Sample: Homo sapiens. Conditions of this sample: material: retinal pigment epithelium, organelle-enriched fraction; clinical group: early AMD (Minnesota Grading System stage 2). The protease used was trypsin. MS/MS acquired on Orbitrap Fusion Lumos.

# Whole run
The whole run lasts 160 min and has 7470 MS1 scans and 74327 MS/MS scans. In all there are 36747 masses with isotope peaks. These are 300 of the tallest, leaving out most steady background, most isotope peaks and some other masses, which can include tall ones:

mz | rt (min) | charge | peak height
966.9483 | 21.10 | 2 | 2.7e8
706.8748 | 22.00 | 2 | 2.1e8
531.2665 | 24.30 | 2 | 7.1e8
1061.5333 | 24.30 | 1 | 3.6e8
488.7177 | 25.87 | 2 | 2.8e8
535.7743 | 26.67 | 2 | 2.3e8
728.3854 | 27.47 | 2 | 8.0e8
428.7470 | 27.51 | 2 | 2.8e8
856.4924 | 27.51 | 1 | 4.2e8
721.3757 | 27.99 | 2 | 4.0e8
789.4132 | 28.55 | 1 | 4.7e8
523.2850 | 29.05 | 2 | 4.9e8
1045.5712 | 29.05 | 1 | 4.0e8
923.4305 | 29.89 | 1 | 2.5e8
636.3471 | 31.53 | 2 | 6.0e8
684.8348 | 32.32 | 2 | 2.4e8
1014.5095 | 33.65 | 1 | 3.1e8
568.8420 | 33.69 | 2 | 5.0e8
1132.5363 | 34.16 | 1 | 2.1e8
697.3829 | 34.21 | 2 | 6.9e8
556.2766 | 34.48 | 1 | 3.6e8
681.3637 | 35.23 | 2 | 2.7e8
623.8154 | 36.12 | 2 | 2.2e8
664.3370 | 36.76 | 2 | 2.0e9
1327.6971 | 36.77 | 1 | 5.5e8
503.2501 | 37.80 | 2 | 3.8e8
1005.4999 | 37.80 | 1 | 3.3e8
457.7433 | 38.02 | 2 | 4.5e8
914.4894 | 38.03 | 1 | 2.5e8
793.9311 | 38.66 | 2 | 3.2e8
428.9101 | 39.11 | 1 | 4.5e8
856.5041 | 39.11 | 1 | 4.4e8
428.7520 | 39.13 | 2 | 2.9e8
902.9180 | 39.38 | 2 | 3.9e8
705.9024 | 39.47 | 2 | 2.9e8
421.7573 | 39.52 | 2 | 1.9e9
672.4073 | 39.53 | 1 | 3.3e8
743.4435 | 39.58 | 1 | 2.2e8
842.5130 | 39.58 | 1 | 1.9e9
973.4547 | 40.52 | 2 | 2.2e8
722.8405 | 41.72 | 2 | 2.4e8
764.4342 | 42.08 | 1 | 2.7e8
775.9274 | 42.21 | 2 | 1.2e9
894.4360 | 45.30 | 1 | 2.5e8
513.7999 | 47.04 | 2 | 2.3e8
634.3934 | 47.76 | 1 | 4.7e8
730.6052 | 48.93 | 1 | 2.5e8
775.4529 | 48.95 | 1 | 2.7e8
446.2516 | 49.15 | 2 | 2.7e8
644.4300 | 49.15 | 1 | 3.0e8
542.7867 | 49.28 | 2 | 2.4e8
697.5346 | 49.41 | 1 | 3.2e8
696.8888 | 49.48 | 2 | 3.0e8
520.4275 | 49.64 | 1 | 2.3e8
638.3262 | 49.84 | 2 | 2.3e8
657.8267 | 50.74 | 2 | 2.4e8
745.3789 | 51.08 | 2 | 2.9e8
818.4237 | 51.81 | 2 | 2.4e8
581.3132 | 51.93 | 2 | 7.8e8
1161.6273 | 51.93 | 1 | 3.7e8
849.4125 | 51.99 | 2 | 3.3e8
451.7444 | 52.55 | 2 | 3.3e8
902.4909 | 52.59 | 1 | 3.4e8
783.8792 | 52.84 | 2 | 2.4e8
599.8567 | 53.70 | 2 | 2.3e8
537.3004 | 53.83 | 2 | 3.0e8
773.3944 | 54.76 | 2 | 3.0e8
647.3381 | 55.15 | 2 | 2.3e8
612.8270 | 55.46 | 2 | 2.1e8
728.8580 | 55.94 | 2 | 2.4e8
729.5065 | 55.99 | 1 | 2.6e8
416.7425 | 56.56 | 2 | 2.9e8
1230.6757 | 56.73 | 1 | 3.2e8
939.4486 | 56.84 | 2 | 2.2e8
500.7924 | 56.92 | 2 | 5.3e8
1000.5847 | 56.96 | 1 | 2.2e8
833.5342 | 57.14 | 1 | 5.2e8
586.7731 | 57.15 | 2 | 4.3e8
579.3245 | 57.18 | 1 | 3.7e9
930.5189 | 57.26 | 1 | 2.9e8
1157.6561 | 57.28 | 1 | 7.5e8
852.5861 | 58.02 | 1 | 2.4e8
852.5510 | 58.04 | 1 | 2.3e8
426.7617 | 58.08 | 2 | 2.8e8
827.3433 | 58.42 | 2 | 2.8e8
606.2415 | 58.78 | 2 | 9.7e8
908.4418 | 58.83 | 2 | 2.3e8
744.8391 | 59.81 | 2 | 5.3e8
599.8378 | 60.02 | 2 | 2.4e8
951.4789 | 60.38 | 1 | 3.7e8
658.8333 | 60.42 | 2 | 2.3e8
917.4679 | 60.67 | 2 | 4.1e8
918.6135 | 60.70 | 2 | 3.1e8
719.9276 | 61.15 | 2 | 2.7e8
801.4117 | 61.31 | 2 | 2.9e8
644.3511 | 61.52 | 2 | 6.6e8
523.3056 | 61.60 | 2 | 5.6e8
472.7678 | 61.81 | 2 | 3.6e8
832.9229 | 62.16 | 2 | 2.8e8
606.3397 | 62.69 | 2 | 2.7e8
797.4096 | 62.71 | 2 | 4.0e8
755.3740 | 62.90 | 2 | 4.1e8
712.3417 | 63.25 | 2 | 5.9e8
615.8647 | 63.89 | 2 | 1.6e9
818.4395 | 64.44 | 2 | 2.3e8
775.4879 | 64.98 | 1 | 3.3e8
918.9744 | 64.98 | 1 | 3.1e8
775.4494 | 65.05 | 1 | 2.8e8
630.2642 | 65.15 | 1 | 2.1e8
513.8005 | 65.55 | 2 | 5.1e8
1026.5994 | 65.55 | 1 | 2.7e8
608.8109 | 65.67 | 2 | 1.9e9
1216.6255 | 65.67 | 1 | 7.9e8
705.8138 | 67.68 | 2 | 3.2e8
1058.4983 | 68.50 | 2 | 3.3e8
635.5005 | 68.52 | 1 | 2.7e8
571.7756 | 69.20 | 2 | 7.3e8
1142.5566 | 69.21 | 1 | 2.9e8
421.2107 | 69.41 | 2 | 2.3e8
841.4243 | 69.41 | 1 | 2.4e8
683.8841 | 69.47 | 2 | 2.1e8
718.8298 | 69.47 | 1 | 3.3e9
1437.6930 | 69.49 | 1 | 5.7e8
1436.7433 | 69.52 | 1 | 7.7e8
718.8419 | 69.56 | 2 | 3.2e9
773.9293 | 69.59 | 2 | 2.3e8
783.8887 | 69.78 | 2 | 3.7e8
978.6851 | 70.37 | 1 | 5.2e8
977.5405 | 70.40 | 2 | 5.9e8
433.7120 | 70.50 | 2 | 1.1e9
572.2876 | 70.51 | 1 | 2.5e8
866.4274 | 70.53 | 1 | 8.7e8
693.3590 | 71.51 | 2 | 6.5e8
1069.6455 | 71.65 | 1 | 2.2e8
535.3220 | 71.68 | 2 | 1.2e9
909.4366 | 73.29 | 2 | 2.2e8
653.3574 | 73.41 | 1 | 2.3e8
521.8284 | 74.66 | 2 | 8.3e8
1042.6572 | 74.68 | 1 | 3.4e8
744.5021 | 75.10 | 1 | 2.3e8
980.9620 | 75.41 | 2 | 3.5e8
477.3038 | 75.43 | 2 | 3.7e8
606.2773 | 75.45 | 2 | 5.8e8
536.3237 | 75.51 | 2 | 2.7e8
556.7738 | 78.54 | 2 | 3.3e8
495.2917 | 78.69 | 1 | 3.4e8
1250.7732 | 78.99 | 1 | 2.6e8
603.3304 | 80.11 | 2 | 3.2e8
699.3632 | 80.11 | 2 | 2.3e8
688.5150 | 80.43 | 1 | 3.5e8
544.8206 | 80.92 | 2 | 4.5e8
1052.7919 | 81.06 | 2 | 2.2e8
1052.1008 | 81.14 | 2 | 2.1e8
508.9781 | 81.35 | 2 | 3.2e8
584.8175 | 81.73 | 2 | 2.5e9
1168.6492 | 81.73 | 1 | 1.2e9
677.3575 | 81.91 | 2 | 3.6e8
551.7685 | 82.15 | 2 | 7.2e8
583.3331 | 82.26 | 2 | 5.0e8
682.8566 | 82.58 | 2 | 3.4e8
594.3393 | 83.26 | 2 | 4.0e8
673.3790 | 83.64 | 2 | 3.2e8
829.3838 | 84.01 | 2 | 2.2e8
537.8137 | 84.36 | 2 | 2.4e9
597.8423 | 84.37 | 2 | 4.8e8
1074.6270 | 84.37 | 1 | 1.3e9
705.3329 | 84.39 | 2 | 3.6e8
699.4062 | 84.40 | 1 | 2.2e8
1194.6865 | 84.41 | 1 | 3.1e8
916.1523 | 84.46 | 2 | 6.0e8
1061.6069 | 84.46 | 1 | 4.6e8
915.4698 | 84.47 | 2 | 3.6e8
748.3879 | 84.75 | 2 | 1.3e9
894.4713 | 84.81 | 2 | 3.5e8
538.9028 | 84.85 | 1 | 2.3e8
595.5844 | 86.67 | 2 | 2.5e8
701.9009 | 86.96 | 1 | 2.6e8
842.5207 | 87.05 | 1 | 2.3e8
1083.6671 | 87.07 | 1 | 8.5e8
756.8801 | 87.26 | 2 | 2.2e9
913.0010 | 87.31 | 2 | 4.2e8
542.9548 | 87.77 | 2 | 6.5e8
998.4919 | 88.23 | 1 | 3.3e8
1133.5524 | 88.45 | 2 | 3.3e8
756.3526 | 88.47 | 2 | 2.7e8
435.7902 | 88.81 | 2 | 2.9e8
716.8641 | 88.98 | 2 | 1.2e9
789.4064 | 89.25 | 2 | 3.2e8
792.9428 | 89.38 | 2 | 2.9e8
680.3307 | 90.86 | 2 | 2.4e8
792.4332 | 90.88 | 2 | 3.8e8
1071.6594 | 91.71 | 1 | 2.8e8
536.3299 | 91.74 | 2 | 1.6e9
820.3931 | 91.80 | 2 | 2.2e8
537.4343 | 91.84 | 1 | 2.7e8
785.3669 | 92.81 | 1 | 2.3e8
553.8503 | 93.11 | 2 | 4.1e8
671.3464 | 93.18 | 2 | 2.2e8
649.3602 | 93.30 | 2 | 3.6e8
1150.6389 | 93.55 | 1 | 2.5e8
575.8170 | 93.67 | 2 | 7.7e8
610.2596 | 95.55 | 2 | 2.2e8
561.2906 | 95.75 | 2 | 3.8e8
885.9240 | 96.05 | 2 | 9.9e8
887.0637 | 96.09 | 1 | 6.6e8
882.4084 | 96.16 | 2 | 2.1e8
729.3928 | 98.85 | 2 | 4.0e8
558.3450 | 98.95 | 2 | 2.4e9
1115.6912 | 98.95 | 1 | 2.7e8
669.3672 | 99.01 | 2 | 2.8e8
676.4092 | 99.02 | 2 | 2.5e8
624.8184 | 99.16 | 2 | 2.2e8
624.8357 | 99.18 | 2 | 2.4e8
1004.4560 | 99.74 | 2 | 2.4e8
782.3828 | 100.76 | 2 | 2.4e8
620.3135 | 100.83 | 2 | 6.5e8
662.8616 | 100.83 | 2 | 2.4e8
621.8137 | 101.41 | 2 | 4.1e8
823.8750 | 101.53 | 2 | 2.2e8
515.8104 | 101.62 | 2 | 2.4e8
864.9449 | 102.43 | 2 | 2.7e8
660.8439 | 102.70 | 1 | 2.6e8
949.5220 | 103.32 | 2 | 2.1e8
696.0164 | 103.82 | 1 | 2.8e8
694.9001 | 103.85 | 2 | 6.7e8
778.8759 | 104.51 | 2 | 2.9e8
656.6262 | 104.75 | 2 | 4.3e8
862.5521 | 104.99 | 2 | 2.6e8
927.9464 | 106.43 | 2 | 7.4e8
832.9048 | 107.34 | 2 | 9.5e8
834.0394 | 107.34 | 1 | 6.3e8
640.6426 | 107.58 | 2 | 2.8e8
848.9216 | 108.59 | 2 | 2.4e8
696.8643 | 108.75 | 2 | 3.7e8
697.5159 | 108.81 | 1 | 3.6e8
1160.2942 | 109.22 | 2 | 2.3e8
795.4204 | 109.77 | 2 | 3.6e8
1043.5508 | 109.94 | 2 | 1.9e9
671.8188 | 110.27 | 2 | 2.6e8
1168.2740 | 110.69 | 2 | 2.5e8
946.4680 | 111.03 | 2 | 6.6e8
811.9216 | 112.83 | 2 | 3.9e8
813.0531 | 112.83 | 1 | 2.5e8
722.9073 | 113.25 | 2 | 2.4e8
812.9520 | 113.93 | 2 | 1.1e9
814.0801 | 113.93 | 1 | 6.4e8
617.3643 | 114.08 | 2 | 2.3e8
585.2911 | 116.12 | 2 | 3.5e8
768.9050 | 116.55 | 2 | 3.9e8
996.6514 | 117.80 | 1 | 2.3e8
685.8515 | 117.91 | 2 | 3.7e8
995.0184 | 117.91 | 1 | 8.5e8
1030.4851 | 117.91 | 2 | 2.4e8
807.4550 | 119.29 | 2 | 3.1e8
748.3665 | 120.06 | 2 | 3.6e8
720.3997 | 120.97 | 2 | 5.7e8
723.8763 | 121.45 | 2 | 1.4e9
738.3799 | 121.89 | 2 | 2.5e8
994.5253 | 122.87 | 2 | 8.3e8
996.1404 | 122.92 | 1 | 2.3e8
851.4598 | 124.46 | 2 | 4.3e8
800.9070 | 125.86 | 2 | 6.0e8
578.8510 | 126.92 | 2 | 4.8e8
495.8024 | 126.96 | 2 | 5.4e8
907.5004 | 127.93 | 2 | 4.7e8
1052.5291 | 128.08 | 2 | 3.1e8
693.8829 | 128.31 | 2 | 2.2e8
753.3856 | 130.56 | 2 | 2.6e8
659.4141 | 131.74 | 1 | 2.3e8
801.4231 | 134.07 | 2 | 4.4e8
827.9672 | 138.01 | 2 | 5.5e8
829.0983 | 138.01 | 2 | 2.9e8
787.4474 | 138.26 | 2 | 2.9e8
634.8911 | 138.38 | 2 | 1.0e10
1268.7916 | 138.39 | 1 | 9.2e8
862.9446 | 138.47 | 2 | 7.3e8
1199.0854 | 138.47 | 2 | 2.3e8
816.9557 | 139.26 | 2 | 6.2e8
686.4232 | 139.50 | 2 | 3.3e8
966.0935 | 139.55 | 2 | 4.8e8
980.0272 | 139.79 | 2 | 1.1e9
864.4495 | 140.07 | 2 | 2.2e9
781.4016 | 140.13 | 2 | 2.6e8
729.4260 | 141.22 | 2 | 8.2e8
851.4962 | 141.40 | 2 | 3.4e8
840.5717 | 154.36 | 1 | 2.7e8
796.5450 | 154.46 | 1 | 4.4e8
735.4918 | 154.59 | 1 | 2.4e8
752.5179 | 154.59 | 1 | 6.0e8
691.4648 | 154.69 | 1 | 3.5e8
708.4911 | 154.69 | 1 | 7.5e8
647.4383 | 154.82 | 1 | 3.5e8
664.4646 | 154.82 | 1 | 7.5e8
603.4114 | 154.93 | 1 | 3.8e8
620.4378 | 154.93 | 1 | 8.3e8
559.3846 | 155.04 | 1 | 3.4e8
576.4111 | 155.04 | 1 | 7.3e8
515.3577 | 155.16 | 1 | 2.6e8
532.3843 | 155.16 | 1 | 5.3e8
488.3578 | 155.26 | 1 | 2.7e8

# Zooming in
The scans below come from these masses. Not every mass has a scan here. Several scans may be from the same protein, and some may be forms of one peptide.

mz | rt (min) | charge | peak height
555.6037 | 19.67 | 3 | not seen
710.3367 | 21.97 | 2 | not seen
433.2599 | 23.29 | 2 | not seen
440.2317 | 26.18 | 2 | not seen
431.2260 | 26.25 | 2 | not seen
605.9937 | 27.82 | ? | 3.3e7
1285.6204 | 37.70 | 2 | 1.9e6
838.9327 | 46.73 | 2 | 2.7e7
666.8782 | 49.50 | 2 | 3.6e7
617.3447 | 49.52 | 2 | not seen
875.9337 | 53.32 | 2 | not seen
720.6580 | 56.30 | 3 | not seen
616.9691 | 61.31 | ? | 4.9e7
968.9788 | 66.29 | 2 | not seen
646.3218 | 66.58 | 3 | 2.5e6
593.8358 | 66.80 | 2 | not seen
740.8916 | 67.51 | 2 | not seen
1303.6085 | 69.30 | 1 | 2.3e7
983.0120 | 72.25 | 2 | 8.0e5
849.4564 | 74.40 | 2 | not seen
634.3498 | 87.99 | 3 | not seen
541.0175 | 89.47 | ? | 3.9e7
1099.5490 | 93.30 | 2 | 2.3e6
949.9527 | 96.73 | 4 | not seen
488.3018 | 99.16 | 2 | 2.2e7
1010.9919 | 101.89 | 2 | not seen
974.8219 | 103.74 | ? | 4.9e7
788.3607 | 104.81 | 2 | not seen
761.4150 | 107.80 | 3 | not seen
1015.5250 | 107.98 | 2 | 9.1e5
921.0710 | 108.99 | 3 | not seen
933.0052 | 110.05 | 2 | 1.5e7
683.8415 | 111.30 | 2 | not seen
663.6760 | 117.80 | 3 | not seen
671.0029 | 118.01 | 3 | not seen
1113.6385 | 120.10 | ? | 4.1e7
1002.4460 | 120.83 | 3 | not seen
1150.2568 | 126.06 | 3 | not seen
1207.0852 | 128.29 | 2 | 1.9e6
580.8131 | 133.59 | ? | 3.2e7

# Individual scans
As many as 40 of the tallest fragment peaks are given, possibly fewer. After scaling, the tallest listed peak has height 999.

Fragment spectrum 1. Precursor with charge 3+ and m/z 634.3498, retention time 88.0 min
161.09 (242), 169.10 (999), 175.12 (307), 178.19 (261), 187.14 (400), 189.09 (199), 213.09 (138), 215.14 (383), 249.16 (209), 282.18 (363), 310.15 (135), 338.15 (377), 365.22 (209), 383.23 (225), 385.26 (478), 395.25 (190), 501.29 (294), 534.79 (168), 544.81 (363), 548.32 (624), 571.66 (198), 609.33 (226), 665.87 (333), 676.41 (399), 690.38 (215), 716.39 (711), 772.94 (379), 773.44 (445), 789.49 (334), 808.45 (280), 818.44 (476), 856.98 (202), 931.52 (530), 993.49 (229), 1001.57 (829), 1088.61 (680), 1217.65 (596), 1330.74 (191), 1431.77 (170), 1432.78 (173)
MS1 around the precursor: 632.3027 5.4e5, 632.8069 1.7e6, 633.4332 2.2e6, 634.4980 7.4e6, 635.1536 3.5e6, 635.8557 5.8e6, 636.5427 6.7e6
Interpreted peaks:
175.12,y1 +R
385.26,y3 +PL
548.32,y4 +Y
676.41,y5 +K
789.49,y6 +I
395.25,y6^2+
1001.57,y8 +PD
501.29,y8^2+
1088.61,y9 +S
544.81,y9^2+
1217.65,y10 +E
609.33,y10^2+
1330.74,y11 +L
665.87,y11^2+
1431.77,y12 +T
716.39,y12^2+
772.94,y13^2+ +I
808.45,y14^2+ +A
856.98,y15^2+ +P
571.66,y15^3+
189.09,b2 +ST
161.09,a2
169.10,internal PA
187.14,internal IT-28
213.09,internal PD
215.14,internal IT
282.18,internal PAI
383.23,internal TPAI
773.44,y13^2+ isotope
1432.78,y12 isotope
Ranked matches:
#1 STPAITLESPDIKYPLR [99%]

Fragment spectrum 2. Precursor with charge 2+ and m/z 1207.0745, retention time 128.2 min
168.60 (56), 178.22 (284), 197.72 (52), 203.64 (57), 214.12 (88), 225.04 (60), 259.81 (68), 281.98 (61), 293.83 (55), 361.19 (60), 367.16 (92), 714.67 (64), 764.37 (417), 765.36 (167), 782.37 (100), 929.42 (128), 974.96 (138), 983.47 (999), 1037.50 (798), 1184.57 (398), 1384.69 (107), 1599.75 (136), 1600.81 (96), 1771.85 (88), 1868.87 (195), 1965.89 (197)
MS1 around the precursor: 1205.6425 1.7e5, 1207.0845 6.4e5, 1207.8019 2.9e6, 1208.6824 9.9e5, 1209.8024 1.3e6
Interpreted peaks:
782.37,y5
1037.50,y8 +PGT
1184.57,y9 +F
1384.69,y11 +SL
1599.75,y13 +TN
1771.85,y15 +GD
1868.87,y16 +P
1965.89,y17 +P
983.47,y17^2+
214.12,b2 +VN
361.19,b3 +F
764.37,y5-18
765.36,y5-17
974.96,y17-17^2+
367.16,internal PPGD
Ranked matches:
#1 VNFSPPGDTNSLFPGTW[Oxidation]YLER [45%]
#2 VNFSPPGDTNSLFP[Oxidation]GTWYLER [25%]
Positional isomers that this scan does not fully resolve.

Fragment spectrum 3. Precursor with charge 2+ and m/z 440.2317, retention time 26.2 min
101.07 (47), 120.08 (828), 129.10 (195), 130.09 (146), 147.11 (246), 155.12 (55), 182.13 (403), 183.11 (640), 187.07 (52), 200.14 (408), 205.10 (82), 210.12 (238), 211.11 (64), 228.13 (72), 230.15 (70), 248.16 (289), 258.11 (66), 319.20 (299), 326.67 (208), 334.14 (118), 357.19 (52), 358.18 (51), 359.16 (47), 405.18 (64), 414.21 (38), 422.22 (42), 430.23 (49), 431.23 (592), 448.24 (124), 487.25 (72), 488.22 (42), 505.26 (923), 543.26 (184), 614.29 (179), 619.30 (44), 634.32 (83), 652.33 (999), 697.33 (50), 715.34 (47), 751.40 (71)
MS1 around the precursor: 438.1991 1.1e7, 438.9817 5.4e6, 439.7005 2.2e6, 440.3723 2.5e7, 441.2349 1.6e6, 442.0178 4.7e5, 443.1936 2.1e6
Interpreted peaks:
147.11,y1 +K
248.16,y2 +T
319.20,y3 +A
448.24,y4 +E
505.26,y5 +G
652.33,y6 +F
326.67,y6^2+
751.40,y7 +V
228.13,b2 +QV
129.10,y1-18
130.09,y1-17
230.15,y2-18
430.23,y4-18
487.25,y5-18
634.32,y6-18
210.12,b2-18
211.11,b2-17
357.19,b3-18
358.18,b3-17
414.21,b4-18
543.26,b5-18
614.29,b6-18
715.34,b7-18
101.07,a1
200.14,a2
431.23,precursor-18^2+
187.07,internal GE
205.10,internal FG
258.11,internal GEA
334.14,internal FGE
405.18,internal FGEA
120.08,imm. F
Ranked matches:
#1 QVFGEATK [99%]

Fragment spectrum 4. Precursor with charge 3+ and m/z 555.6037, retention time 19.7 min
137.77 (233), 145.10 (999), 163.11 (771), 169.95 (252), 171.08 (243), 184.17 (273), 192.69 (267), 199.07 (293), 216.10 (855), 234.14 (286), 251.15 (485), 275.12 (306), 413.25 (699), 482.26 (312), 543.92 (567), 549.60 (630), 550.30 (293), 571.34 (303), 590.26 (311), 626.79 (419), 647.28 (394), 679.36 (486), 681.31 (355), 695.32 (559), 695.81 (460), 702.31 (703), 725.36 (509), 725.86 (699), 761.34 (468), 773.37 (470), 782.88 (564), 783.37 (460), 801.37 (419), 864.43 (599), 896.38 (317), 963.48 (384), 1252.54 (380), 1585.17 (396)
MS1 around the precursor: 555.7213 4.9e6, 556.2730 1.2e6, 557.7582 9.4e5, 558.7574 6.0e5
Interpreted peaks: -
Ranked matches: not identified

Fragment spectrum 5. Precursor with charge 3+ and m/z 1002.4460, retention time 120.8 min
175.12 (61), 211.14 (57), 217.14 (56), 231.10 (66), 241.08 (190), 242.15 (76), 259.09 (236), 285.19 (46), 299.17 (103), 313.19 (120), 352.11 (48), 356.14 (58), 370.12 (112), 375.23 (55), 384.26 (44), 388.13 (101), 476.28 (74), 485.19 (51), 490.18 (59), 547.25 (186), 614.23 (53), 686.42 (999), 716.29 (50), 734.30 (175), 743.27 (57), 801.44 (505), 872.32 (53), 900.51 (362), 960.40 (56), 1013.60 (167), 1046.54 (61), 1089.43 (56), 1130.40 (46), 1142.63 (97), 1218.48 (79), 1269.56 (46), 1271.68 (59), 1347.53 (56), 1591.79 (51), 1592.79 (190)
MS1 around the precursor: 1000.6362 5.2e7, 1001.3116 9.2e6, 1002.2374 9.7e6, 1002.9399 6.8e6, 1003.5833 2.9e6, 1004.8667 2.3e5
Interpreted peaks:
175.12,y1 +R
375.23,y3 +TV
476.28,y4 +T
686.42,y6 +PL
801.44,y7 +D
900.51,y8 +V
1013.60,y9 +L
1142.63,y10 +E
1271.68,y11 +E
734.30,b7
960.40,b9 +PE
1089.43,b10 +E
1218.48,b11 +E
1347.53,b12 +E
716.29,b7-18
217.14,a2
211.14,internal PL
231.10,internal TE
241.08,internal EE-18
259.09,internal EE
356.14,internal PEE
370.12,internal EEE-18
388.13,internal EEE
485.19,internal PEEE
614.23,internal PEEEE
743.27,internal PEEEEE
Ranked matches:
#1 MLTESGDPEEEEEEEEELVDPLTTVR [99%]

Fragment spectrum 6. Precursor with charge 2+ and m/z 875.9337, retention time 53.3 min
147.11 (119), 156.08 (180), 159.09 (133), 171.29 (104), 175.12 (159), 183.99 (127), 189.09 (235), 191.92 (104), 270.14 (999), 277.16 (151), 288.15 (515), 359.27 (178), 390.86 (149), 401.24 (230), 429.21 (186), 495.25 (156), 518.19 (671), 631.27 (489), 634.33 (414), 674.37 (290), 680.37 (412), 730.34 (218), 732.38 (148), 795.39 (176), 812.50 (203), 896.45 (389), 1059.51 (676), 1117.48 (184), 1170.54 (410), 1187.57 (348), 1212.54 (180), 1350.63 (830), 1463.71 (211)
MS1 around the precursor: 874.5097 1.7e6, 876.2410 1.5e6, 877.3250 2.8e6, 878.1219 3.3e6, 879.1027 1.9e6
Interpreted peaks:
147.11,y1 +K
495.25,y4 +FNS
680.37,y6 +GK
795.39,y7 +D
896.45,y8 +T
1059.51,y9 +Y
1187.57,y10 +Q
1350.63,y11 +Y
1463.71,y12 +L
189.09,b2 +TS
288.15,b3 +V
401.24,b4 +L
1170.54,y10-17
270.14,b3-18
Ranked matches:
#1 TSVLYQYTDGKFNSK [99%]

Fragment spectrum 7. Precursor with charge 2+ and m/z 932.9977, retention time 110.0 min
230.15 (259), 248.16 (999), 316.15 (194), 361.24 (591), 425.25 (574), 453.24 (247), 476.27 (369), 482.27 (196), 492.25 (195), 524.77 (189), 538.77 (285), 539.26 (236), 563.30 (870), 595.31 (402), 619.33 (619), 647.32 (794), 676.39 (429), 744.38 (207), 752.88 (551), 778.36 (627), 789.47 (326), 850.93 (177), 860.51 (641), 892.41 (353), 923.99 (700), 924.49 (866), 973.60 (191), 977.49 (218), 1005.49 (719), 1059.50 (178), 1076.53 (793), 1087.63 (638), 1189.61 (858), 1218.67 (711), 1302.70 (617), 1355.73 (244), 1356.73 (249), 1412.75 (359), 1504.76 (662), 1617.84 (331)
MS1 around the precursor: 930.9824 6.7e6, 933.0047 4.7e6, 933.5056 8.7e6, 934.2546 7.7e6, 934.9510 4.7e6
Interpreted peaks:
248.16,y2 +TK
361.24,y3 +L
476.27,y4 +D
563.30,y5 +S
676.39,y6 +L
789.47,y7 +L
860.51,y8 +A
973.60,y9 +I
1087.63,y10 +N
1218.67,y11 +M
1355.73,y12 +H
1412.75,y13 +G
453.24,b5
647.32,b7 +GH
778.36,b8 +M
892.41,b9 +N
1005.49,b10 +I
1076.53,b11 +A
538.77,b11^2+
1189.61,b12 +L
595.31,b12^2+
1302.70,b13 +L
1504.76,b15 +SD
752.88,b15^2+
1617.84,b16 +L
230.15,y2-18
492.25,b6-18
1059.50,b11-17
850.93,b17-18^2+
425.25,a5
619.33,a7
977.49,a10
923.99,precursor-18^2+
924.49,precursor-17^2+
316.15,internal LSD
1356.73,y12 isotope
Ranked matches:
#1 KN[Ammonia-loss]GGLGHMNIALLSDLTK [70%]

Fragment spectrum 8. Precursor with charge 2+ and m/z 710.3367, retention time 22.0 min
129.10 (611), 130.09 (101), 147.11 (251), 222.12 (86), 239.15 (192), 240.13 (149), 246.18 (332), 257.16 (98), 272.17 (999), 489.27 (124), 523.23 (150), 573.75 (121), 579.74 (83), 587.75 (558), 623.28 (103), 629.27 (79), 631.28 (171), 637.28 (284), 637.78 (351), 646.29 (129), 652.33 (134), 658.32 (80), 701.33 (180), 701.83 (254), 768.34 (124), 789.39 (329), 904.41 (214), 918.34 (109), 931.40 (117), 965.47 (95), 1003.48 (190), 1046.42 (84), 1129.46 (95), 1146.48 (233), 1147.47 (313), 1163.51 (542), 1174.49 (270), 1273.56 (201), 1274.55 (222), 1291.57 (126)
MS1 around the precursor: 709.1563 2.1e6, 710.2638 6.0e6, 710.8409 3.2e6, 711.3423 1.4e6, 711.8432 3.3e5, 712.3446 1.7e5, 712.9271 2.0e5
Interpreted peaks:
147.11,y1 +K
246.18,y2 +V
489.27,y4 +NE
652.33,y5 +Y
789.39,y6 +H
904.41,y7 +D
1003.48,y8 +V
1163.51,y9 +C[Carbamidomethyl]
1291.57,y10 +Q
646.29,y10^2+
257.16,b2 +KQ
631.28,b5 +C[Carbamidomethyl]VD
768.34,b6 +H
931.40,b7 +Y
523.23,b8^2+ +N
1174.49,b9 +E
587.75,b9^2+
1273.56,b10 +V
637.28,b10^2+
129.10,y1-18
130.09,y1-17
1146.48,y9-17
573.75,y9-17^2+
1274.55,y10-17
637.78,y10-17^2+
239.15,b2-18
240.13,b2-17
701.33,precursor-18^2+
701.83,precursor-17^2+
Ranked matches:
#1 KQC[Carbamidomethyl]VDHYNEVK [99%]

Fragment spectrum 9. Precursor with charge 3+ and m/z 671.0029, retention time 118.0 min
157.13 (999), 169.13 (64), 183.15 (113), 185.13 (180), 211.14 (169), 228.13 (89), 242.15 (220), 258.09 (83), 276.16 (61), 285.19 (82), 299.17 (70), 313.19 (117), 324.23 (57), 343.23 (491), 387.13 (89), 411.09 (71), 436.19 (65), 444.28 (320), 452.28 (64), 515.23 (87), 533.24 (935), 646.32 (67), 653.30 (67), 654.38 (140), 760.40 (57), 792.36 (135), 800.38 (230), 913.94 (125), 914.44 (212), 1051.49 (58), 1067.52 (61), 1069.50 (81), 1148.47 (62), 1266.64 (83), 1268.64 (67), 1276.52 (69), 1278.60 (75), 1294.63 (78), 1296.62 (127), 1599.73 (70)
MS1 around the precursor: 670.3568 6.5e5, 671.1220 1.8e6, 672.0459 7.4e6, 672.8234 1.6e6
Interpreted peaks:
276.16,y2 +EK
436.19,y3 +C[Carbamidomethyl]
533.24,y4 +P
646.32,y5 +I
1148.47,y9
1276.52,y10 +Q
800.38,y13^2+ +PLI
913.94,y16^2+ +GAV
185.13,b2 +AI
242.15,b3 +G
313.19,b4 +A
515.23,y4-18
157.13,a2
285.19,a4
183.15,internal PL-28
211.14,internal PL
228.13,internal GAV
258.09,internal PC[Carbamidomethyl]
299.17,internal IQG
324.23,internal PLI
387.13,internal PC[Carbamidomethyl]E
452.28,internal PLIQ
914.44,y16^2+ isotope
Ranked matches:
#1 AIGAVPLIQGEYMIPC[Carbamidomethyl]EK with a sodium ion in place of a proton (+21.982 Da); the site is not settled [90%]

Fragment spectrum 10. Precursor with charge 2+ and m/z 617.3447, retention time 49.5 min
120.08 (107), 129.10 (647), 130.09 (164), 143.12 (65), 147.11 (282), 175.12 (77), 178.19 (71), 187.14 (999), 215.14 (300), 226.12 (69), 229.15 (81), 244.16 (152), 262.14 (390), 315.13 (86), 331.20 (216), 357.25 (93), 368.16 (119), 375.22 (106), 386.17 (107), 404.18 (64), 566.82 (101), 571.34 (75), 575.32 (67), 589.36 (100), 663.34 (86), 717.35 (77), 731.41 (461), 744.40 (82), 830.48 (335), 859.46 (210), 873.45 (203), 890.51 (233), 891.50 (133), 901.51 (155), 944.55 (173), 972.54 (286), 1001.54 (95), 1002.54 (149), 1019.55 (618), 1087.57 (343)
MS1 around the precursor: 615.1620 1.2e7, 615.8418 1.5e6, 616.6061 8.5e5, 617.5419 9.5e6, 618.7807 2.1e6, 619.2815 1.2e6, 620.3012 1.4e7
Interpreted peaks:
147.11,y1 +K
262.14,y2 +D
375.22,y3 +I
571.34,y5 +PV
890.51,y7 +YR
1019.55,y8 +E
566.82,y9^2+ +L
215.14,b2 +TL
663.34,b5 +EYR
859.46,b7 +PV
972.54,b8 +I
1087.57,b9 +D
129.10,y1-18
130.09,y1-17
1001.54,y8-18
187.14,a2
944.55,a8
Ranked matches:
#1 TLEYRPVIDK [99%]

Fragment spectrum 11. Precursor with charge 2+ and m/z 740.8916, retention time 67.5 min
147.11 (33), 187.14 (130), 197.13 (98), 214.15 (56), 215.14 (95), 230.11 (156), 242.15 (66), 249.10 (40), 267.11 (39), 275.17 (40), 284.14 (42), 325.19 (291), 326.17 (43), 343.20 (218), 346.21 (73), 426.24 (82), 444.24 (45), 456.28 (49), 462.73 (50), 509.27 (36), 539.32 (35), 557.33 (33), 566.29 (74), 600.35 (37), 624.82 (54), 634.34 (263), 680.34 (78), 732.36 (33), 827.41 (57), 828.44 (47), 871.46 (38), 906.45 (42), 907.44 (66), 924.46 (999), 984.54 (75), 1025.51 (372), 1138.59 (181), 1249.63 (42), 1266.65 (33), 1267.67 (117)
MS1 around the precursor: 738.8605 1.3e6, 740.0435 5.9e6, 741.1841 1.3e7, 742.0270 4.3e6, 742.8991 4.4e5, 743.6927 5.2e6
Interpreted peaks:
147.11,y1 +K
275.17,y3 +GA
346.21,y4 +A
509.27,y5 +Y
566.29,y6 +G
680.34,y7 +N
827.41,y8 +F
924.46,y9 +P
462.73,y9^2+
1025.51,y10 +T
1138.59,y11 +L
1266.65,y12 +Q
215.14,b2 +IT
343.20,b3 +Q
456.28,b4 +L
557.33,b5 +T
1249.63,y12-17
624.82,y12-18^2+
197.13,b2-18
325.19,b3-18
326.17,b3-17
539.32,b5-18
187.14,a2
214.15,internal QL-28
230.11,internal TQ
242.15,internal QL
444.24,internal TQLT
Ranked matches:
#1 ITQLTPFNGYAGAK [99%]

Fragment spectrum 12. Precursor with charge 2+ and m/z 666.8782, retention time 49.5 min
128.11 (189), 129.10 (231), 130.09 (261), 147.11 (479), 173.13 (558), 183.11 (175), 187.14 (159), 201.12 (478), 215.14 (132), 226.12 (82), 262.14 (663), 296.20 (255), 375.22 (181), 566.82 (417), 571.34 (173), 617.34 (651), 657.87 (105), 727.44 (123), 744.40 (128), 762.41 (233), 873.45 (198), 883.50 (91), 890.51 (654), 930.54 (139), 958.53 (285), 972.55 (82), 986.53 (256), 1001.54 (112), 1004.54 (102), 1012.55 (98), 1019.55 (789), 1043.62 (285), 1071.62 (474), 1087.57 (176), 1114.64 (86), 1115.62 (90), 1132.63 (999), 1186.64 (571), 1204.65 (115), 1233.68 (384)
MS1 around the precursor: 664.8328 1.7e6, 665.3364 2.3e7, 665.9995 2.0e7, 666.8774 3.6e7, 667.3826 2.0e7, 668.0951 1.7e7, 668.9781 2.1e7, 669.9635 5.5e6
Against scan 10, this peptide measures about 99.07 Da heavier. Shared peaks include scan 10's y1, y2, y3, y5, y7, y8 and y9^2+. Moved by the same mass: scan 10's b5 to 762.41 (b6 here), b7 to 958.53 (b8 here), b8 to 1071.62 (b9 here), b9 to 1186.64 (b10 here).
Interpreted peaks:
147.11,y1 +K
262.14,y2 +D
375.22,y3 +I
571.34,y5 +PV
727.44,y6 +R
890.51,y7 +Y
1019.55,y8 +E
1132.63,y9 +L
566.82,y9^2+
1233.68,y10 +T
617.34,y10^2+
201.12,b2 +VT
762.41,b6
958.53,b8 +PV
1071.62,b9 +I
1186.64,b10 +D
129.10,y1-18
130.09,y1-17
1001.54,y8-18
183.11,b2-18
296.20,b3-18
744.40,b6-18
173.13,a2
930.54,a8
1043.62,a9
657.87,precursor-18^2+
187.14,internal TL-28
215.14,internal TL
Ranked matches:
#1 VTLEYRPVIDK [99%]

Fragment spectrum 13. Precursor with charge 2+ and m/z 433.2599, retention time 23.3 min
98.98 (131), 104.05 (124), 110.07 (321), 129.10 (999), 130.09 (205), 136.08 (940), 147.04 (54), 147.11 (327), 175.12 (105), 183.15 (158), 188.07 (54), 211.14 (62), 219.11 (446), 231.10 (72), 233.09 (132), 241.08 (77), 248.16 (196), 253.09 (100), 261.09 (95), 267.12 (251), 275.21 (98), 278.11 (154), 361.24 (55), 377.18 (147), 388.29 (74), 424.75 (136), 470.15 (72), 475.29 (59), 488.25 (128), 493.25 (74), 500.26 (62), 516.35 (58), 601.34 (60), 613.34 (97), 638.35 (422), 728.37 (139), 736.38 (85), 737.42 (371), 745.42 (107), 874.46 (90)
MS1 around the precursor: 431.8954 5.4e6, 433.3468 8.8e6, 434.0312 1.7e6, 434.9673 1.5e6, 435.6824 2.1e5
Interpreted peaks:
147.11,y1 +K
248.16,y2 +T
361.24,y3 +I
475.29,y4 +N
638.35,y5 +Y
737.42,y6 +V
129.10,y1-18
130.09,y1-17
211.14,b2-17
488.25,b4-17
601.34,b5-17
424.75,precursor-17^2+
278.11,internal YN
377.18,internal VYN
136.08,imm. Y
Ranked matches:
#1 KVYNITK [99%]

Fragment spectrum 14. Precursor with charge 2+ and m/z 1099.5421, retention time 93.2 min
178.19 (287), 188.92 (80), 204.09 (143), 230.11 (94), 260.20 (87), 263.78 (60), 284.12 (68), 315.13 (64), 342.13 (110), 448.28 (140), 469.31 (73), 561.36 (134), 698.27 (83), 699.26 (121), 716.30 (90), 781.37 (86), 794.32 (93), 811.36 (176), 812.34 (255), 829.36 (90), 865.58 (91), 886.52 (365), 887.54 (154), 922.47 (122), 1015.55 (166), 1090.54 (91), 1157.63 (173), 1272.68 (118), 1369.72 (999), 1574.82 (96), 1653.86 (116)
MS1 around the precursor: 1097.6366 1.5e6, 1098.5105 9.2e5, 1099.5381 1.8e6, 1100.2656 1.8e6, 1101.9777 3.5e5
Interpreted peaks:
260.20,y2 +IK
448.28,y4 +ST
561.36,y5 +I
886.52,y8 +PDI
1015.55,y9 +E
1157.63,y11 +AA
1272.68,y12 +D
1369.72,y13 +P
1653.86,y16 +GNL
230.11,b2 +QT
829.36,b8
342.13,b3-17
698.27,b7-18
699.26,b7-17
811.36,b8-18
812.34,b8-17
1090.54,precursor-18^2+
284.12,internal PDA
Ranked matches:
#1 QTEEGGNLPDAAEPDIISTIK [99%]

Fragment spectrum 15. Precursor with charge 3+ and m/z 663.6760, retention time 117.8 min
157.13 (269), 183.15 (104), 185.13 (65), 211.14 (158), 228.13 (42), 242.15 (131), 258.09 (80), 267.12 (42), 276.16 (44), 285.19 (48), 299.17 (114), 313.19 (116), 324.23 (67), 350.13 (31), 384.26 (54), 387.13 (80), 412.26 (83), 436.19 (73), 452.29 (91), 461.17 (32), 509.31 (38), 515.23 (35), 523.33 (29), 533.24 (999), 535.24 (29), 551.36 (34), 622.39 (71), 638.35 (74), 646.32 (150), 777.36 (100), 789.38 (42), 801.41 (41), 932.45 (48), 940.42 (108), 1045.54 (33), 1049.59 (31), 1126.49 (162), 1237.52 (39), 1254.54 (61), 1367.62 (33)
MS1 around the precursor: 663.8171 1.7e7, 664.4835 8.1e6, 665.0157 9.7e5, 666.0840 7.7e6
Relative to scan 9, this peptide measures about 21.98 Da lighter. The peaks in common include scan 9's b2, b3, b4, y2, y3, y4 and y5. Moved by the same mass, divided by the ion's charge: scan 9's y9 to 1126.49, y10 to 1254.54, y13^2+ to 789.38.
Interpreted peaks:
276.16,y2 +EK
436.19,y3 +C[Carbamidomethyl]
533.24,y4 +P
267.12,y4^2+
646.32,y5 +I
777.36,y6 +M
940.42,y7 +Y
535.24,y8^2+ +E
1126.49,y9 +G
1254.54,y10 +Q
1367.62,y11 +I
789.38,y13^2+ +PL
185.13,b2 +AI
242.15,b3 +G
313.19,b4 +A
412.26,b5 +V
509.31,b6 +P
622.39,b7 +L
1049.59,b11
515.23,y4-18
1237.52,y10-17
157.13,a2
285.19,a4
384.26,a5
183.15,internal PL-28
211.14,internal PL
228.13,internal GAV
258.09,internal PC[Carbamidomethyl]
299.17,internal IQG
324.23,internal PLI
350.13,internal GEY
387.13,internal PC[Carbamidomethyl]E
452.29,internal PLIQ
638.35,internal PLIQGE
Ranked matches:
#1 AIGAVPLIQGEYMIPC[Carbamidomethyl]EK [99%]

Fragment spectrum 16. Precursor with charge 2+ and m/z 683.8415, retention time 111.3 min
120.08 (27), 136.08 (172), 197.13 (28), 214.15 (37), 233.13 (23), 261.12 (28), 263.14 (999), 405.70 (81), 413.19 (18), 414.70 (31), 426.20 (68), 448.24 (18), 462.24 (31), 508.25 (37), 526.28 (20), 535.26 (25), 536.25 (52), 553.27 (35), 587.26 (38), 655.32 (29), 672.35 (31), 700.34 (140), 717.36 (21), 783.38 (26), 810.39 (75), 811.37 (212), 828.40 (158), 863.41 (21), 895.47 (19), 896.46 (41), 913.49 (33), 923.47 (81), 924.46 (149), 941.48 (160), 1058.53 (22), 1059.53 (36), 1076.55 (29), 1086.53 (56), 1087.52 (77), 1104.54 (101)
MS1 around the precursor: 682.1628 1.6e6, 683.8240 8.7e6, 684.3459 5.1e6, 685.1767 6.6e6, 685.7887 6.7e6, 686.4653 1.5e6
Interpreted peaks:
263.14,y2 +PF
426.20,y3 +Y
553.27,b5
700.34,b6 +F
828.40,b7 +Q
414.70,b7^2+
941.48,b8 +I
1104.54,b9 +Y
535.26,b5-18
536.25,b5-17
810.39,b7-18
811.37,b7-17
405.70,b7-18^2+
923.47,b8-18
924.46,b8-17
462.24,b8-18^2+
1086.53,b9-18
1087.52,b9-17
214.15,a2
672.35,a6
913.49,a8
1076.55,a9
233.13,internal YP-28
261.12,internal YP
413.19,internal HFQ
526.28,internal HFQI
120.08,imm. F
136.08,imm. Y
Ranked matches:
#1 QLSSHFQIYPF [99%]

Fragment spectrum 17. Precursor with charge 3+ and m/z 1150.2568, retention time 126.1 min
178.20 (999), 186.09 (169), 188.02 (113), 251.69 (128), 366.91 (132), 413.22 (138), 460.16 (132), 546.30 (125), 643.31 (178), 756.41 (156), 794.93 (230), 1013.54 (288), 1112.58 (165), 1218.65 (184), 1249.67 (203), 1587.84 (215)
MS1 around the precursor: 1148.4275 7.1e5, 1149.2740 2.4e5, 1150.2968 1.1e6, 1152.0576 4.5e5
Interpreted peaks:
643.31,y7
756.41,y8 +L
1013.54,y11 +SAV
1249.67,y13 +HV
1587.84,y16 +PLQ
1218.65,y24^2+
186.09,b2 +GQ
Ranked matches:
#1 GQVSEGGQLRSIN[Deamidated]GELYAPLQHVSAVLPGGAADR selected as M+1 [50%]

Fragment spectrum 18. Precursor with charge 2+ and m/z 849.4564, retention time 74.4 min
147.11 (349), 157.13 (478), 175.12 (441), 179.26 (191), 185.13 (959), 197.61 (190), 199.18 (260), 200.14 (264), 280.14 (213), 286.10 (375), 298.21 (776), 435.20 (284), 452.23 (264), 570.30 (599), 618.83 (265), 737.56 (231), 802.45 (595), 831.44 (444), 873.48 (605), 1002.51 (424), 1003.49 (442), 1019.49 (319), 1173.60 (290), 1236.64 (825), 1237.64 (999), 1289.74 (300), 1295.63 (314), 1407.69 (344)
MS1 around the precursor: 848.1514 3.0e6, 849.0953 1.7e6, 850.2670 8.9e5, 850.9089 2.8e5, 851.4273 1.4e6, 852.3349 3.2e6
Interpreted peaks:
147.11,y1 +K
802.45,y7
873.48,y8 +A
570.30,y10^2+ +HE
1236.64,y11 +P
618.83,y11^2+
185.13,b2 +AI
298.21,b3 +L
200.14,y2-18
157.13,a2
435.20,internal PHEA
1237.64,y11 isotope
Ranked matches:
#1 AILYPHEAPSWTLAK selected as M+1 [99%]

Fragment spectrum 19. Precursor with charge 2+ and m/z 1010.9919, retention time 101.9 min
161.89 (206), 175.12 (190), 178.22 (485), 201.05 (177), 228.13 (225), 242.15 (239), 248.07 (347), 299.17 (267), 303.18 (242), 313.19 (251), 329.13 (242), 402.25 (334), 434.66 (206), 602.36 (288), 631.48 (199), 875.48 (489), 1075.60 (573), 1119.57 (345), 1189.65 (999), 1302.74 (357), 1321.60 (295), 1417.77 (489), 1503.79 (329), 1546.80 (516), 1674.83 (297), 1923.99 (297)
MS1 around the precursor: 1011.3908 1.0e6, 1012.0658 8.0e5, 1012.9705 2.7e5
Interpreted peaks:
175.12,y1 +R
303.18,y2 +Q
402.25,y3 +V
602.36,y5 +TV
875.48,y7 +C[Carbamidomethyl]L
1075.60,y9 +SL
1189.65,y10 +N
1302.74,y11 +I
1417.77,y12 +D
1546.80,y13 +E
1674.83,y14 +Q
248.07,b2 +C[Carbamidomethyl]S
329.13,b3-18
228.13,internal VQ
Ranked matches:
#1 C[Carbamidomethyl]SVQEDINSLC[Carbamidomethyl]LTVVQR [99%]

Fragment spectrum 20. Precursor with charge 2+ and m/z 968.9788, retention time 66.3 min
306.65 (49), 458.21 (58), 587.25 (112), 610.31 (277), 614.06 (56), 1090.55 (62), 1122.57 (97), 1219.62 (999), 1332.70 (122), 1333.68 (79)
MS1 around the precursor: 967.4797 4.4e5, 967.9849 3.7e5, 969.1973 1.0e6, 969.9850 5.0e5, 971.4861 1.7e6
Interpreted peaks:
1122.57,y10
1219.62,y11 +P
610.31,y11^2+
1332.70,y12 +L
587.25,b6-18
Ranked matches:
#1 SGMESILPPSAHELAQNR [60%]

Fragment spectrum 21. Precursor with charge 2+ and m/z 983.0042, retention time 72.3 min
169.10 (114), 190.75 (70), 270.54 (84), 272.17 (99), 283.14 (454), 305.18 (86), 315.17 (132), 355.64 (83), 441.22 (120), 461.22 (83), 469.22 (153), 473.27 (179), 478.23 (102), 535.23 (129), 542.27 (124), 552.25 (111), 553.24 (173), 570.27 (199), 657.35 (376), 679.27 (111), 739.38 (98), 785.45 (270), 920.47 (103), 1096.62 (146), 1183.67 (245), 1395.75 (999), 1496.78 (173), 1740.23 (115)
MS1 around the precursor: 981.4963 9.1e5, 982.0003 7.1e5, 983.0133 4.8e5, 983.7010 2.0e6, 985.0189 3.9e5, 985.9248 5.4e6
Interpreted peaks:
305.18,y3 +ASK
473.27,y5 +PA
657.35,y7 +PS
785.45,y8 +K
1096.62,y11 +PTI
1183.67,y12 +S
1395.75,y14 +PD
1496.78,y15 +T
169.10,b2 +PA
283.14,b3 +N
469.22,b4 +W
570.27,b5 +T
552.25,b5-18
553.24,b5-17
441.22,a4
542.27,a5
Ranked matches:
#1 PANWTPDSPTIKPSPAASK [99%]

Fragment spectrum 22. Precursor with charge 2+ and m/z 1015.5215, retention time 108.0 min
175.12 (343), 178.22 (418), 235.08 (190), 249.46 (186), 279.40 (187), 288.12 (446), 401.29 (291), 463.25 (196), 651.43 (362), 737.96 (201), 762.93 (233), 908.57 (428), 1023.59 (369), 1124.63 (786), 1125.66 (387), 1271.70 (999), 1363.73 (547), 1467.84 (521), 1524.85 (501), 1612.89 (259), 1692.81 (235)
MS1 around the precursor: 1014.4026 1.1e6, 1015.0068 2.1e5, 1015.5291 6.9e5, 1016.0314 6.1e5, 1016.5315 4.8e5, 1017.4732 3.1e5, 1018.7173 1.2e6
Interpreted peaks:
175.12,y1 +R
401.29,y3 +IL
651.43,y5 +HI
908.57,y8 +SGI
1023.59,y9 +D
1124.63,y10 +T
1271.70,y11 +F
1467.84,y13 +PV
1524.85,y14 +G
762.93,y14^2+
288.12,b3 +TGE
Ranked matches:
#1 TGEMSGPVFTDSGIHIILR [99%]

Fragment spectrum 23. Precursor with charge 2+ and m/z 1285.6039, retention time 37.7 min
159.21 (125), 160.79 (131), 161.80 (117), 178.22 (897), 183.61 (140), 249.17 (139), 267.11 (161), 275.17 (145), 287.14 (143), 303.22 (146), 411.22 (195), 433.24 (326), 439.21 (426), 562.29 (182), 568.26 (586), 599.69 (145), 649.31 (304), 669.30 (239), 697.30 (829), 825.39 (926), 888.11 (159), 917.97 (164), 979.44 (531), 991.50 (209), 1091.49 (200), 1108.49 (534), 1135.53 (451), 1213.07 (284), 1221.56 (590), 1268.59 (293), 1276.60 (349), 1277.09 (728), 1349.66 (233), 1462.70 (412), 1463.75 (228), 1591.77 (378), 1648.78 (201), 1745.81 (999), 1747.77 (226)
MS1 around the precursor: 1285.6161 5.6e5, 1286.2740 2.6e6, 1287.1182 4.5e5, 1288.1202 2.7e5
Interpreted peaks:
275.17,y2 +QK
433.24,y4 +SA
562.29,y5 +E
649.31,y6 +S
979.44,y10
1221.56,y12 +LE
1462.70,y14 +QI
1745.81,y17 +PGE
439.21,b4
568.26,b5 +E
697.30,b6 +E
825.39,b7 +K
1108.49,b10 +PGE
1349.66,b12 +QI
1591.77,b14 +LE
1648.78,b15 +G
1091.49,b10-17
411.22,a4
669.30,a6
1276.60,precursor-18^2+
1277.09,precursor-17^2+
Ranked matches:
#1 GMLHEEKPGEQILEGGSESESAQK [99%]

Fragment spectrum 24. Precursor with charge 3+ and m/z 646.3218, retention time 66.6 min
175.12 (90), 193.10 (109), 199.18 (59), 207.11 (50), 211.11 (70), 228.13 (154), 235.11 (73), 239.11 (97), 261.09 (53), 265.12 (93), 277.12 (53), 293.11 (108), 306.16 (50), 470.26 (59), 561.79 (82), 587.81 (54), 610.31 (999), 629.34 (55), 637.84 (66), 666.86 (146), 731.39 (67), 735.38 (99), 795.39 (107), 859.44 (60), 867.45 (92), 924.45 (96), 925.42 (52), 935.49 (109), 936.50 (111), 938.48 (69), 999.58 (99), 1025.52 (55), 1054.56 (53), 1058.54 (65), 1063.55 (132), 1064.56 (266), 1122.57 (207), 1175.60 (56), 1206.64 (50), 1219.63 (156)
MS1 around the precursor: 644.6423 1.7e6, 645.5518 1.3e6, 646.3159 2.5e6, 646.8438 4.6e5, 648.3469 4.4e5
Interpreted peaks:
175.12,y1 +R
867.45,y7
938.48,y8 +A
1025.52,y9 +S
1122.57,y10 +P
561.79,y10^2+
1219.63,y11 +P
610.31,y11^2+
666.86,y12^2+ +L
261.09,internal ME
Ranked matches:
#1 SGMESILPPSAHELAQNR [90%]

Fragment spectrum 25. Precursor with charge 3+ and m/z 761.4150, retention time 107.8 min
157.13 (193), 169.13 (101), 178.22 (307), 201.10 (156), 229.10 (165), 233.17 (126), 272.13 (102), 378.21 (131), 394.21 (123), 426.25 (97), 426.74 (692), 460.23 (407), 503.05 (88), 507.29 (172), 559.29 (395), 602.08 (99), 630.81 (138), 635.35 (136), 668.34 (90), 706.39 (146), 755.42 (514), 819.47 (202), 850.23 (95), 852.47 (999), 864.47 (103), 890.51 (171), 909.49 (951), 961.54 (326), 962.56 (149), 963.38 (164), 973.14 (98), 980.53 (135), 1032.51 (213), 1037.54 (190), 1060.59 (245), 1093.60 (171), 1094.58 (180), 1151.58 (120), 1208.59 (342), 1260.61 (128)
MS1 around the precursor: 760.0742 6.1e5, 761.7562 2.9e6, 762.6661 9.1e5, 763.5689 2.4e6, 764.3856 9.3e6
Interpreted peaks:
460.23,y6
559.29,y7 +V
755.42,y9 +PV
378.21,y9^2+
852.47,y10 +P
426.74,y10^2+
909.49,y11 +G
980.53,y12 +A
1037.54,y13 +G
1094.58,y14 +G
1151.58,y15 +G
1208.59,y16 +G
635.35,b8
706.39,b9 +A
819.47,b10 +I
890.51,b11 +A
961.54,b12 +A
272.13,y3-17
507.29,internal PGPAAI
Ranked matches:
#1 GVVGPGPAAIAALGGGGAGPPVVGGGGGR [99%]

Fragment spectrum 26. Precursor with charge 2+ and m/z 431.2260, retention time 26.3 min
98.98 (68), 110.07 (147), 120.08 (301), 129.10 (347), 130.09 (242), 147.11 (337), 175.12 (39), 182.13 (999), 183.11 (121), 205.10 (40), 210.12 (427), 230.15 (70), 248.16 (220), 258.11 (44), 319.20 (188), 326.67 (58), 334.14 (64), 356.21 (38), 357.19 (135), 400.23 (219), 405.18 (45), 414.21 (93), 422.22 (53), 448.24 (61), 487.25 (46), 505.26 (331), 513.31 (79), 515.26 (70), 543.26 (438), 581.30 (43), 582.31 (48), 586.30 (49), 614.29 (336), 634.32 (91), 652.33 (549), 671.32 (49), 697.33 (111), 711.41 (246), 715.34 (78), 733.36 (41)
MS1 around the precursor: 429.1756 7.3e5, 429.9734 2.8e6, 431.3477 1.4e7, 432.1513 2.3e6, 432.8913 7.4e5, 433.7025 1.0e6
Interpreted peaks: -
Ranked matches: none found

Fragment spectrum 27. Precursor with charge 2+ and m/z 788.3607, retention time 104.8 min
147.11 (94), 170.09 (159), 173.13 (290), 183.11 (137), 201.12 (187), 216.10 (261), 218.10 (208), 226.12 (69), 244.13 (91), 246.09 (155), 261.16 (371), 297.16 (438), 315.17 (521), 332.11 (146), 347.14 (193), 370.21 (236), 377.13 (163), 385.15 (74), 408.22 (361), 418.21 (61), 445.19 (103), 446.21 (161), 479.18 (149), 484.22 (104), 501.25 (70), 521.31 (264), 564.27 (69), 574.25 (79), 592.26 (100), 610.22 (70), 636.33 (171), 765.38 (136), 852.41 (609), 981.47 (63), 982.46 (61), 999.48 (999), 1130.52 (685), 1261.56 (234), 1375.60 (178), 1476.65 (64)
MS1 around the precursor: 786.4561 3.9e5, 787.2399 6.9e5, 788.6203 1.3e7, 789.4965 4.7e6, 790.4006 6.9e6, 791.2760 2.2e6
Interpreted peaks:
147.11,y1 +K
261.16,y2 +N
408.22,y3 +F
521.31,y4 +L
636.33,y5 +D
765.38,y6 +E
852.41,y7 +S
999.48,y8 +F
1130.52,y9 +M
1261.56,y10 +M
1375.60,y11 +N
1476.65,y12 +T
201.12,b2 +VT
315.17,b3 +N
446.21,b4 +M
244.13,y2-17
981.47,y8-18
982.46,y8-17
183.11,b2-18
297.16,b3-18
173.13,a2
418.21,a4
216.10,internal TN
218.10,internal NM-28
246.09,internal NM
332.11,internal SED
347.14,internal TNM
377.13,internal NMM
445.19,internal SEDL
479.18,internal FSED
Ranked matches:
#1 VTNMMFSEDLFNK [99%]

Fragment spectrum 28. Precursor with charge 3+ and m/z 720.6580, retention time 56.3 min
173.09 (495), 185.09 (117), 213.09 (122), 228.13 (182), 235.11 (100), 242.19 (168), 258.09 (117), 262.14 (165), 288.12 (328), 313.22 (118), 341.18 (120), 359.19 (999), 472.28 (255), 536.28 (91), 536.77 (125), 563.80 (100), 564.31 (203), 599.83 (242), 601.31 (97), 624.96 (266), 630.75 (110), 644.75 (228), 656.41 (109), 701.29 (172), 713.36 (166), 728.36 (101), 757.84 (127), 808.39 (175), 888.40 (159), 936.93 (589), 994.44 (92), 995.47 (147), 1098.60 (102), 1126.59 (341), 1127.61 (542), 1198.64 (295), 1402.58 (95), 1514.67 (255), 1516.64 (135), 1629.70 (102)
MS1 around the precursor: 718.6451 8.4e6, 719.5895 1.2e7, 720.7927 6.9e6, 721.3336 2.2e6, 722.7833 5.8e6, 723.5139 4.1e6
Interpreted peaks:
262.14,y2 +DK
359.19,y3 +P
472.28,y4 +L
1098.60,y9
808.39,y13^2+
888.40,y14^2+ +C[Carbamidomethyl]
936.93,y15^2+ +P
624.96,y15^3+
994.44,y16^2+ +D
173.09,b2 +TA
288.12,b3 +D
341.18,y3-18
185.09,internal DP-28
213.09,internal DP
258.09,internal PC[Carbamidomethyl]
Ranked matches:
#1 TADPC[Carbamidomethyl]C[Carbamidomethyl]YGHTQFHLLPDK [90%]

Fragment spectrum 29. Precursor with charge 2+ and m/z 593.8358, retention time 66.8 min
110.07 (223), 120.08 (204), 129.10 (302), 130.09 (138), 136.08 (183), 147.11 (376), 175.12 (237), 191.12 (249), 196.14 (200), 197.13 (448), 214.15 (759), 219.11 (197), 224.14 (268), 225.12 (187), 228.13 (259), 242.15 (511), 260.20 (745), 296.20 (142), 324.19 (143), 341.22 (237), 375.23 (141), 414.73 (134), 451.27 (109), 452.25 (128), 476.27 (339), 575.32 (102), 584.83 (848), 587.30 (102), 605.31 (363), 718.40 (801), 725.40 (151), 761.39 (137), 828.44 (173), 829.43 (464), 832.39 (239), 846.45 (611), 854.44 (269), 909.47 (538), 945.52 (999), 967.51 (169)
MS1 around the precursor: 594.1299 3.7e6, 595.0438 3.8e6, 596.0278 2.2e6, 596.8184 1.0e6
Interpreted peaks:
147.11,y1 +K
260.20,y2 +L
375.23,y3 +D
476.27,y4 +T
605.31,y5 +E
718.40,y6 +L
846.45,y7 +Q
945.52,y8 +V
242.15,b2 +QL
341.22,b3 +V
129.10,y1-18
130.09,y1-17
587.30,y5-18
828.44,y7-18
829.43,y7-17
414.73,y7-18^2+
224.14,b2-18
225.12,b2-17
324.19,b3-17
452.25,b4-17
909.47,b8-18
214.15,a2
584.83,precursor-18^2+
228.13,internal VQ
Ranked matches:
#1 QLVQLETDLK [99%]

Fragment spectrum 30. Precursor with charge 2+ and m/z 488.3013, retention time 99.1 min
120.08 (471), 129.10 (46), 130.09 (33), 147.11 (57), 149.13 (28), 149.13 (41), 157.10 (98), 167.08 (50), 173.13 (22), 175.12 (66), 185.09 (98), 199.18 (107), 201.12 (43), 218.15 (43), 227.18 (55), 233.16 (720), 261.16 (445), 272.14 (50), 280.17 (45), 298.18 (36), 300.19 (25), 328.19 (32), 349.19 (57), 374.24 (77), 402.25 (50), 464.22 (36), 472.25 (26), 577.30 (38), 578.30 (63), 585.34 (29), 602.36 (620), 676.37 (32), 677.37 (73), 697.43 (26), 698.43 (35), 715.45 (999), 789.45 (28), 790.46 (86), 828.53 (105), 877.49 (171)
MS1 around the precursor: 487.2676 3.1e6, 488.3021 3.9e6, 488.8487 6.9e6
Interpreted peaks:
175.12,y1 +R
402.25,y3 +IN
602.36,y5 +LS
715.45,y6 +L
828.53,y7 +L
261.16,b2 +FL
374.24,b3 +L
272.14,y2-17
472.25,y4-17
585.34,y5-17
697.43,y6-18
233.16,a2
173.13,internal LS-28
199.18,internal LL-28
201.12,internal LS
227.18,internal LL
120.08,imm. F
Ranked matches:
#1 FLLLSINR [99%]

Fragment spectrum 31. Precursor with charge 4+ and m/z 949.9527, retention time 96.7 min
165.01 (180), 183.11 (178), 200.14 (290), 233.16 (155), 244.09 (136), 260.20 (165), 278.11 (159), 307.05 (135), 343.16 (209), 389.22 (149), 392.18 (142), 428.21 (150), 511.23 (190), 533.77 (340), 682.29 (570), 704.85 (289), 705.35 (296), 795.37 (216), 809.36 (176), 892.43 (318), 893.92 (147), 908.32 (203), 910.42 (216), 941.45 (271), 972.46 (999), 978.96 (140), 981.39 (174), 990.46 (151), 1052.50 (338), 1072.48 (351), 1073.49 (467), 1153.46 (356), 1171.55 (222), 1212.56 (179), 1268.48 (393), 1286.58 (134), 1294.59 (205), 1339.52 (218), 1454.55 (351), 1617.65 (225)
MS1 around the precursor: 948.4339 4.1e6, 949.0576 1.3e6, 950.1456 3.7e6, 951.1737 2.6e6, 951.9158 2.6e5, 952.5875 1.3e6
Interpreted peaks: -
Ranked matches: none found

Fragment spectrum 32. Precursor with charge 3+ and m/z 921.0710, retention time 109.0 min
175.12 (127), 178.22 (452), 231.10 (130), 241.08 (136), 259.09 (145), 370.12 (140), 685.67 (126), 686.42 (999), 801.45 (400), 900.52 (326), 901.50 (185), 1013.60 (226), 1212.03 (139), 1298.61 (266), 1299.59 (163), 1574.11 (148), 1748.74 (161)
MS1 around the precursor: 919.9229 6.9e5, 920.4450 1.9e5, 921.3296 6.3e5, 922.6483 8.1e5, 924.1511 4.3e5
Relative to scan 5, the neutral mass is about 244.12 Da lighter. Recurring here: that scan's y1, y6, y7, y8 and y9.
Interpreted peaks:
175.12,y1 +R
686.42,y6
801.45,y7 +D
900.52,y8 +V
1013.60,y9 +L
231.10,b2 +TE
241.08,internal EE-18
259.09,internal EE
Ranked matches:
#1 TESGDPEEEEEEEEELVDPLTTVR [90%]

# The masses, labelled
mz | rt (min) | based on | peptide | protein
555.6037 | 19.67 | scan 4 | unlabelled | -
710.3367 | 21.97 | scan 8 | KQC[Carbamidomethyl]VDHYNEVK | NDUFA10
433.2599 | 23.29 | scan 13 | KVYNITK | FADS2
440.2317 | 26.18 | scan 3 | QVFGEATK | CTSD
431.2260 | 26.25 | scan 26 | unlabelled | -
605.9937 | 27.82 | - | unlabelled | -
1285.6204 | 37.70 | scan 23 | GMLHEEKPGEQILEGGSESESAQK | MIA3
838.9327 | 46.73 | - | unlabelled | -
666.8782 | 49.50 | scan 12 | VTLEYRPVIDK | SDHA
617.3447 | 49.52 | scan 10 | TLEYRPVIDK | SDHA
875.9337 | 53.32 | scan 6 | TSVLYQYTDGKFNSK | RAB27A
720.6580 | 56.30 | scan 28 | TADPC[Carbamidomethyl]C[Carbamidomethyl]YGHTQFHLLPDK | MRPS30
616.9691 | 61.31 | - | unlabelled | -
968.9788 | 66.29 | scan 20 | SGMESILPPSAHELAQNR (uncertain) | PNPLA4, if the peptide is right
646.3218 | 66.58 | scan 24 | SGMESILPPSAHELAQNR | PNPLA4
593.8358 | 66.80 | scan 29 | QLVQLETDLK | RUFY2
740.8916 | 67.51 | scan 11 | ITQLTPFNGYAGAK | SLC27A2
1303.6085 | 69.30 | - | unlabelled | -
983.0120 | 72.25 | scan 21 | PANWTPDSPTIKPSPAASK | PRDX3
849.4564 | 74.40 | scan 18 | AILYPHEAPSWTLAK selected as M+1 | TRPM7
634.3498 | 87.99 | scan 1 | STPAITLESPDIKYPLR | CYB5R3
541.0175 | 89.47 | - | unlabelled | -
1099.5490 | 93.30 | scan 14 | QTEEGGNLPDAAEPDIISTIK | TRPM7
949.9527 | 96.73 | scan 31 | unlabelled | -
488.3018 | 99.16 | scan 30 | FLLLSINR | ALG2
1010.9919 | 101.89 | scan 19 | C[Carbamidomethyl]SVQEDINSLC[Carbamidomethyl]LTVVQR | HMGCS2
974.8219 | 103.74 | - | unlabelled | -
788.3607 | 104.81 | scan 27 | VTNMMFSEDLFNK | IMPG2
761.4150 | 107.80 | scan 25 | GVVGPGPAAIAALGGGGAGPPVVGGGGGR | OSBP
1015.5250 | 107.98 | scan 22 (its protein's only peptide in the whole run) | TGEMSGPVFTDSGIHIILR | PIN1 (rests on one peptide)
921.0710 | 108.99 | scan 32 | TESGDPEEEEEEEEELVDPLTTVR | UQCRH (or a close relative)
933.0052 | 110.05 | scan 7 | KN[Ammonia-loss]GGLGHMNIALLSDLTK (uncertain) | PRDX3, if the peptide is right
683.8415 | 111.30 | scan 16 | QLSSHFQIYPF | SELENOI
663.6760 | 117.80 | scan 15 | AIGAVPLIQGEYMIPC[Carbamidomethyl]EK | CTSD
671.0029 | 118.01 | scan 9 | AIGAVPLIQGEYMIPC[Carbamidomethyl]EK + a sodium ion in place of a proton (+21.982 Da) (site open) | CTSD
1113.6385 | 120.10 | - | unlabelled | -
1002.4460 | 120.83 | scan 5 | MLTESGDPEEEEEEEEELVDPLTTVR | UQCRH (or a close relative)
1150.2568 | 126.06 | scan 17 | GQVSEGGQLRSIN[Deamidated]GELYAPLQHVSAVLPGGAADR selected as M+1 (uncertain) | SNX27, if the peptide is right
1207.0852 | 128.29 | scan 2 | VNFSPPGDTNSLFPGTW[Oxidation]YLER (only a guess) | HMGCS2, if the peptide is right
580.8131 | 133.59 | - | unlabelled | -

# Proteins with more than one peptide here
- Scans 3, 9 and 15: 2 peptides of Cathepsin D (CTSD, P07339). These scans cover residues 177-184 and 314-331 of its 412 residues.
- Scans 5 and 32: 2 peptides of Cytochrome b-c1 complex subunit 6, mitochondrial (UQCRH, P07919). These scans cover residues 9-34 of its 91 residues. Each could also come from a close relative.
- Scans 10 and 12: 2 peptides of Succinate dehydrogenase [ubiquinone] flavoprotein subunit, mitochondrial (SDHA, P31040). These scans cover residues 637-647 of its 664 residues.
- Scans 14 and 18: 2 peptides of Transient receptor potential cation channel subfamily M member 7 (TRPM7, Q96QT4). These scans cover residues 331-351 and 1020-1034 of its 1865 residues.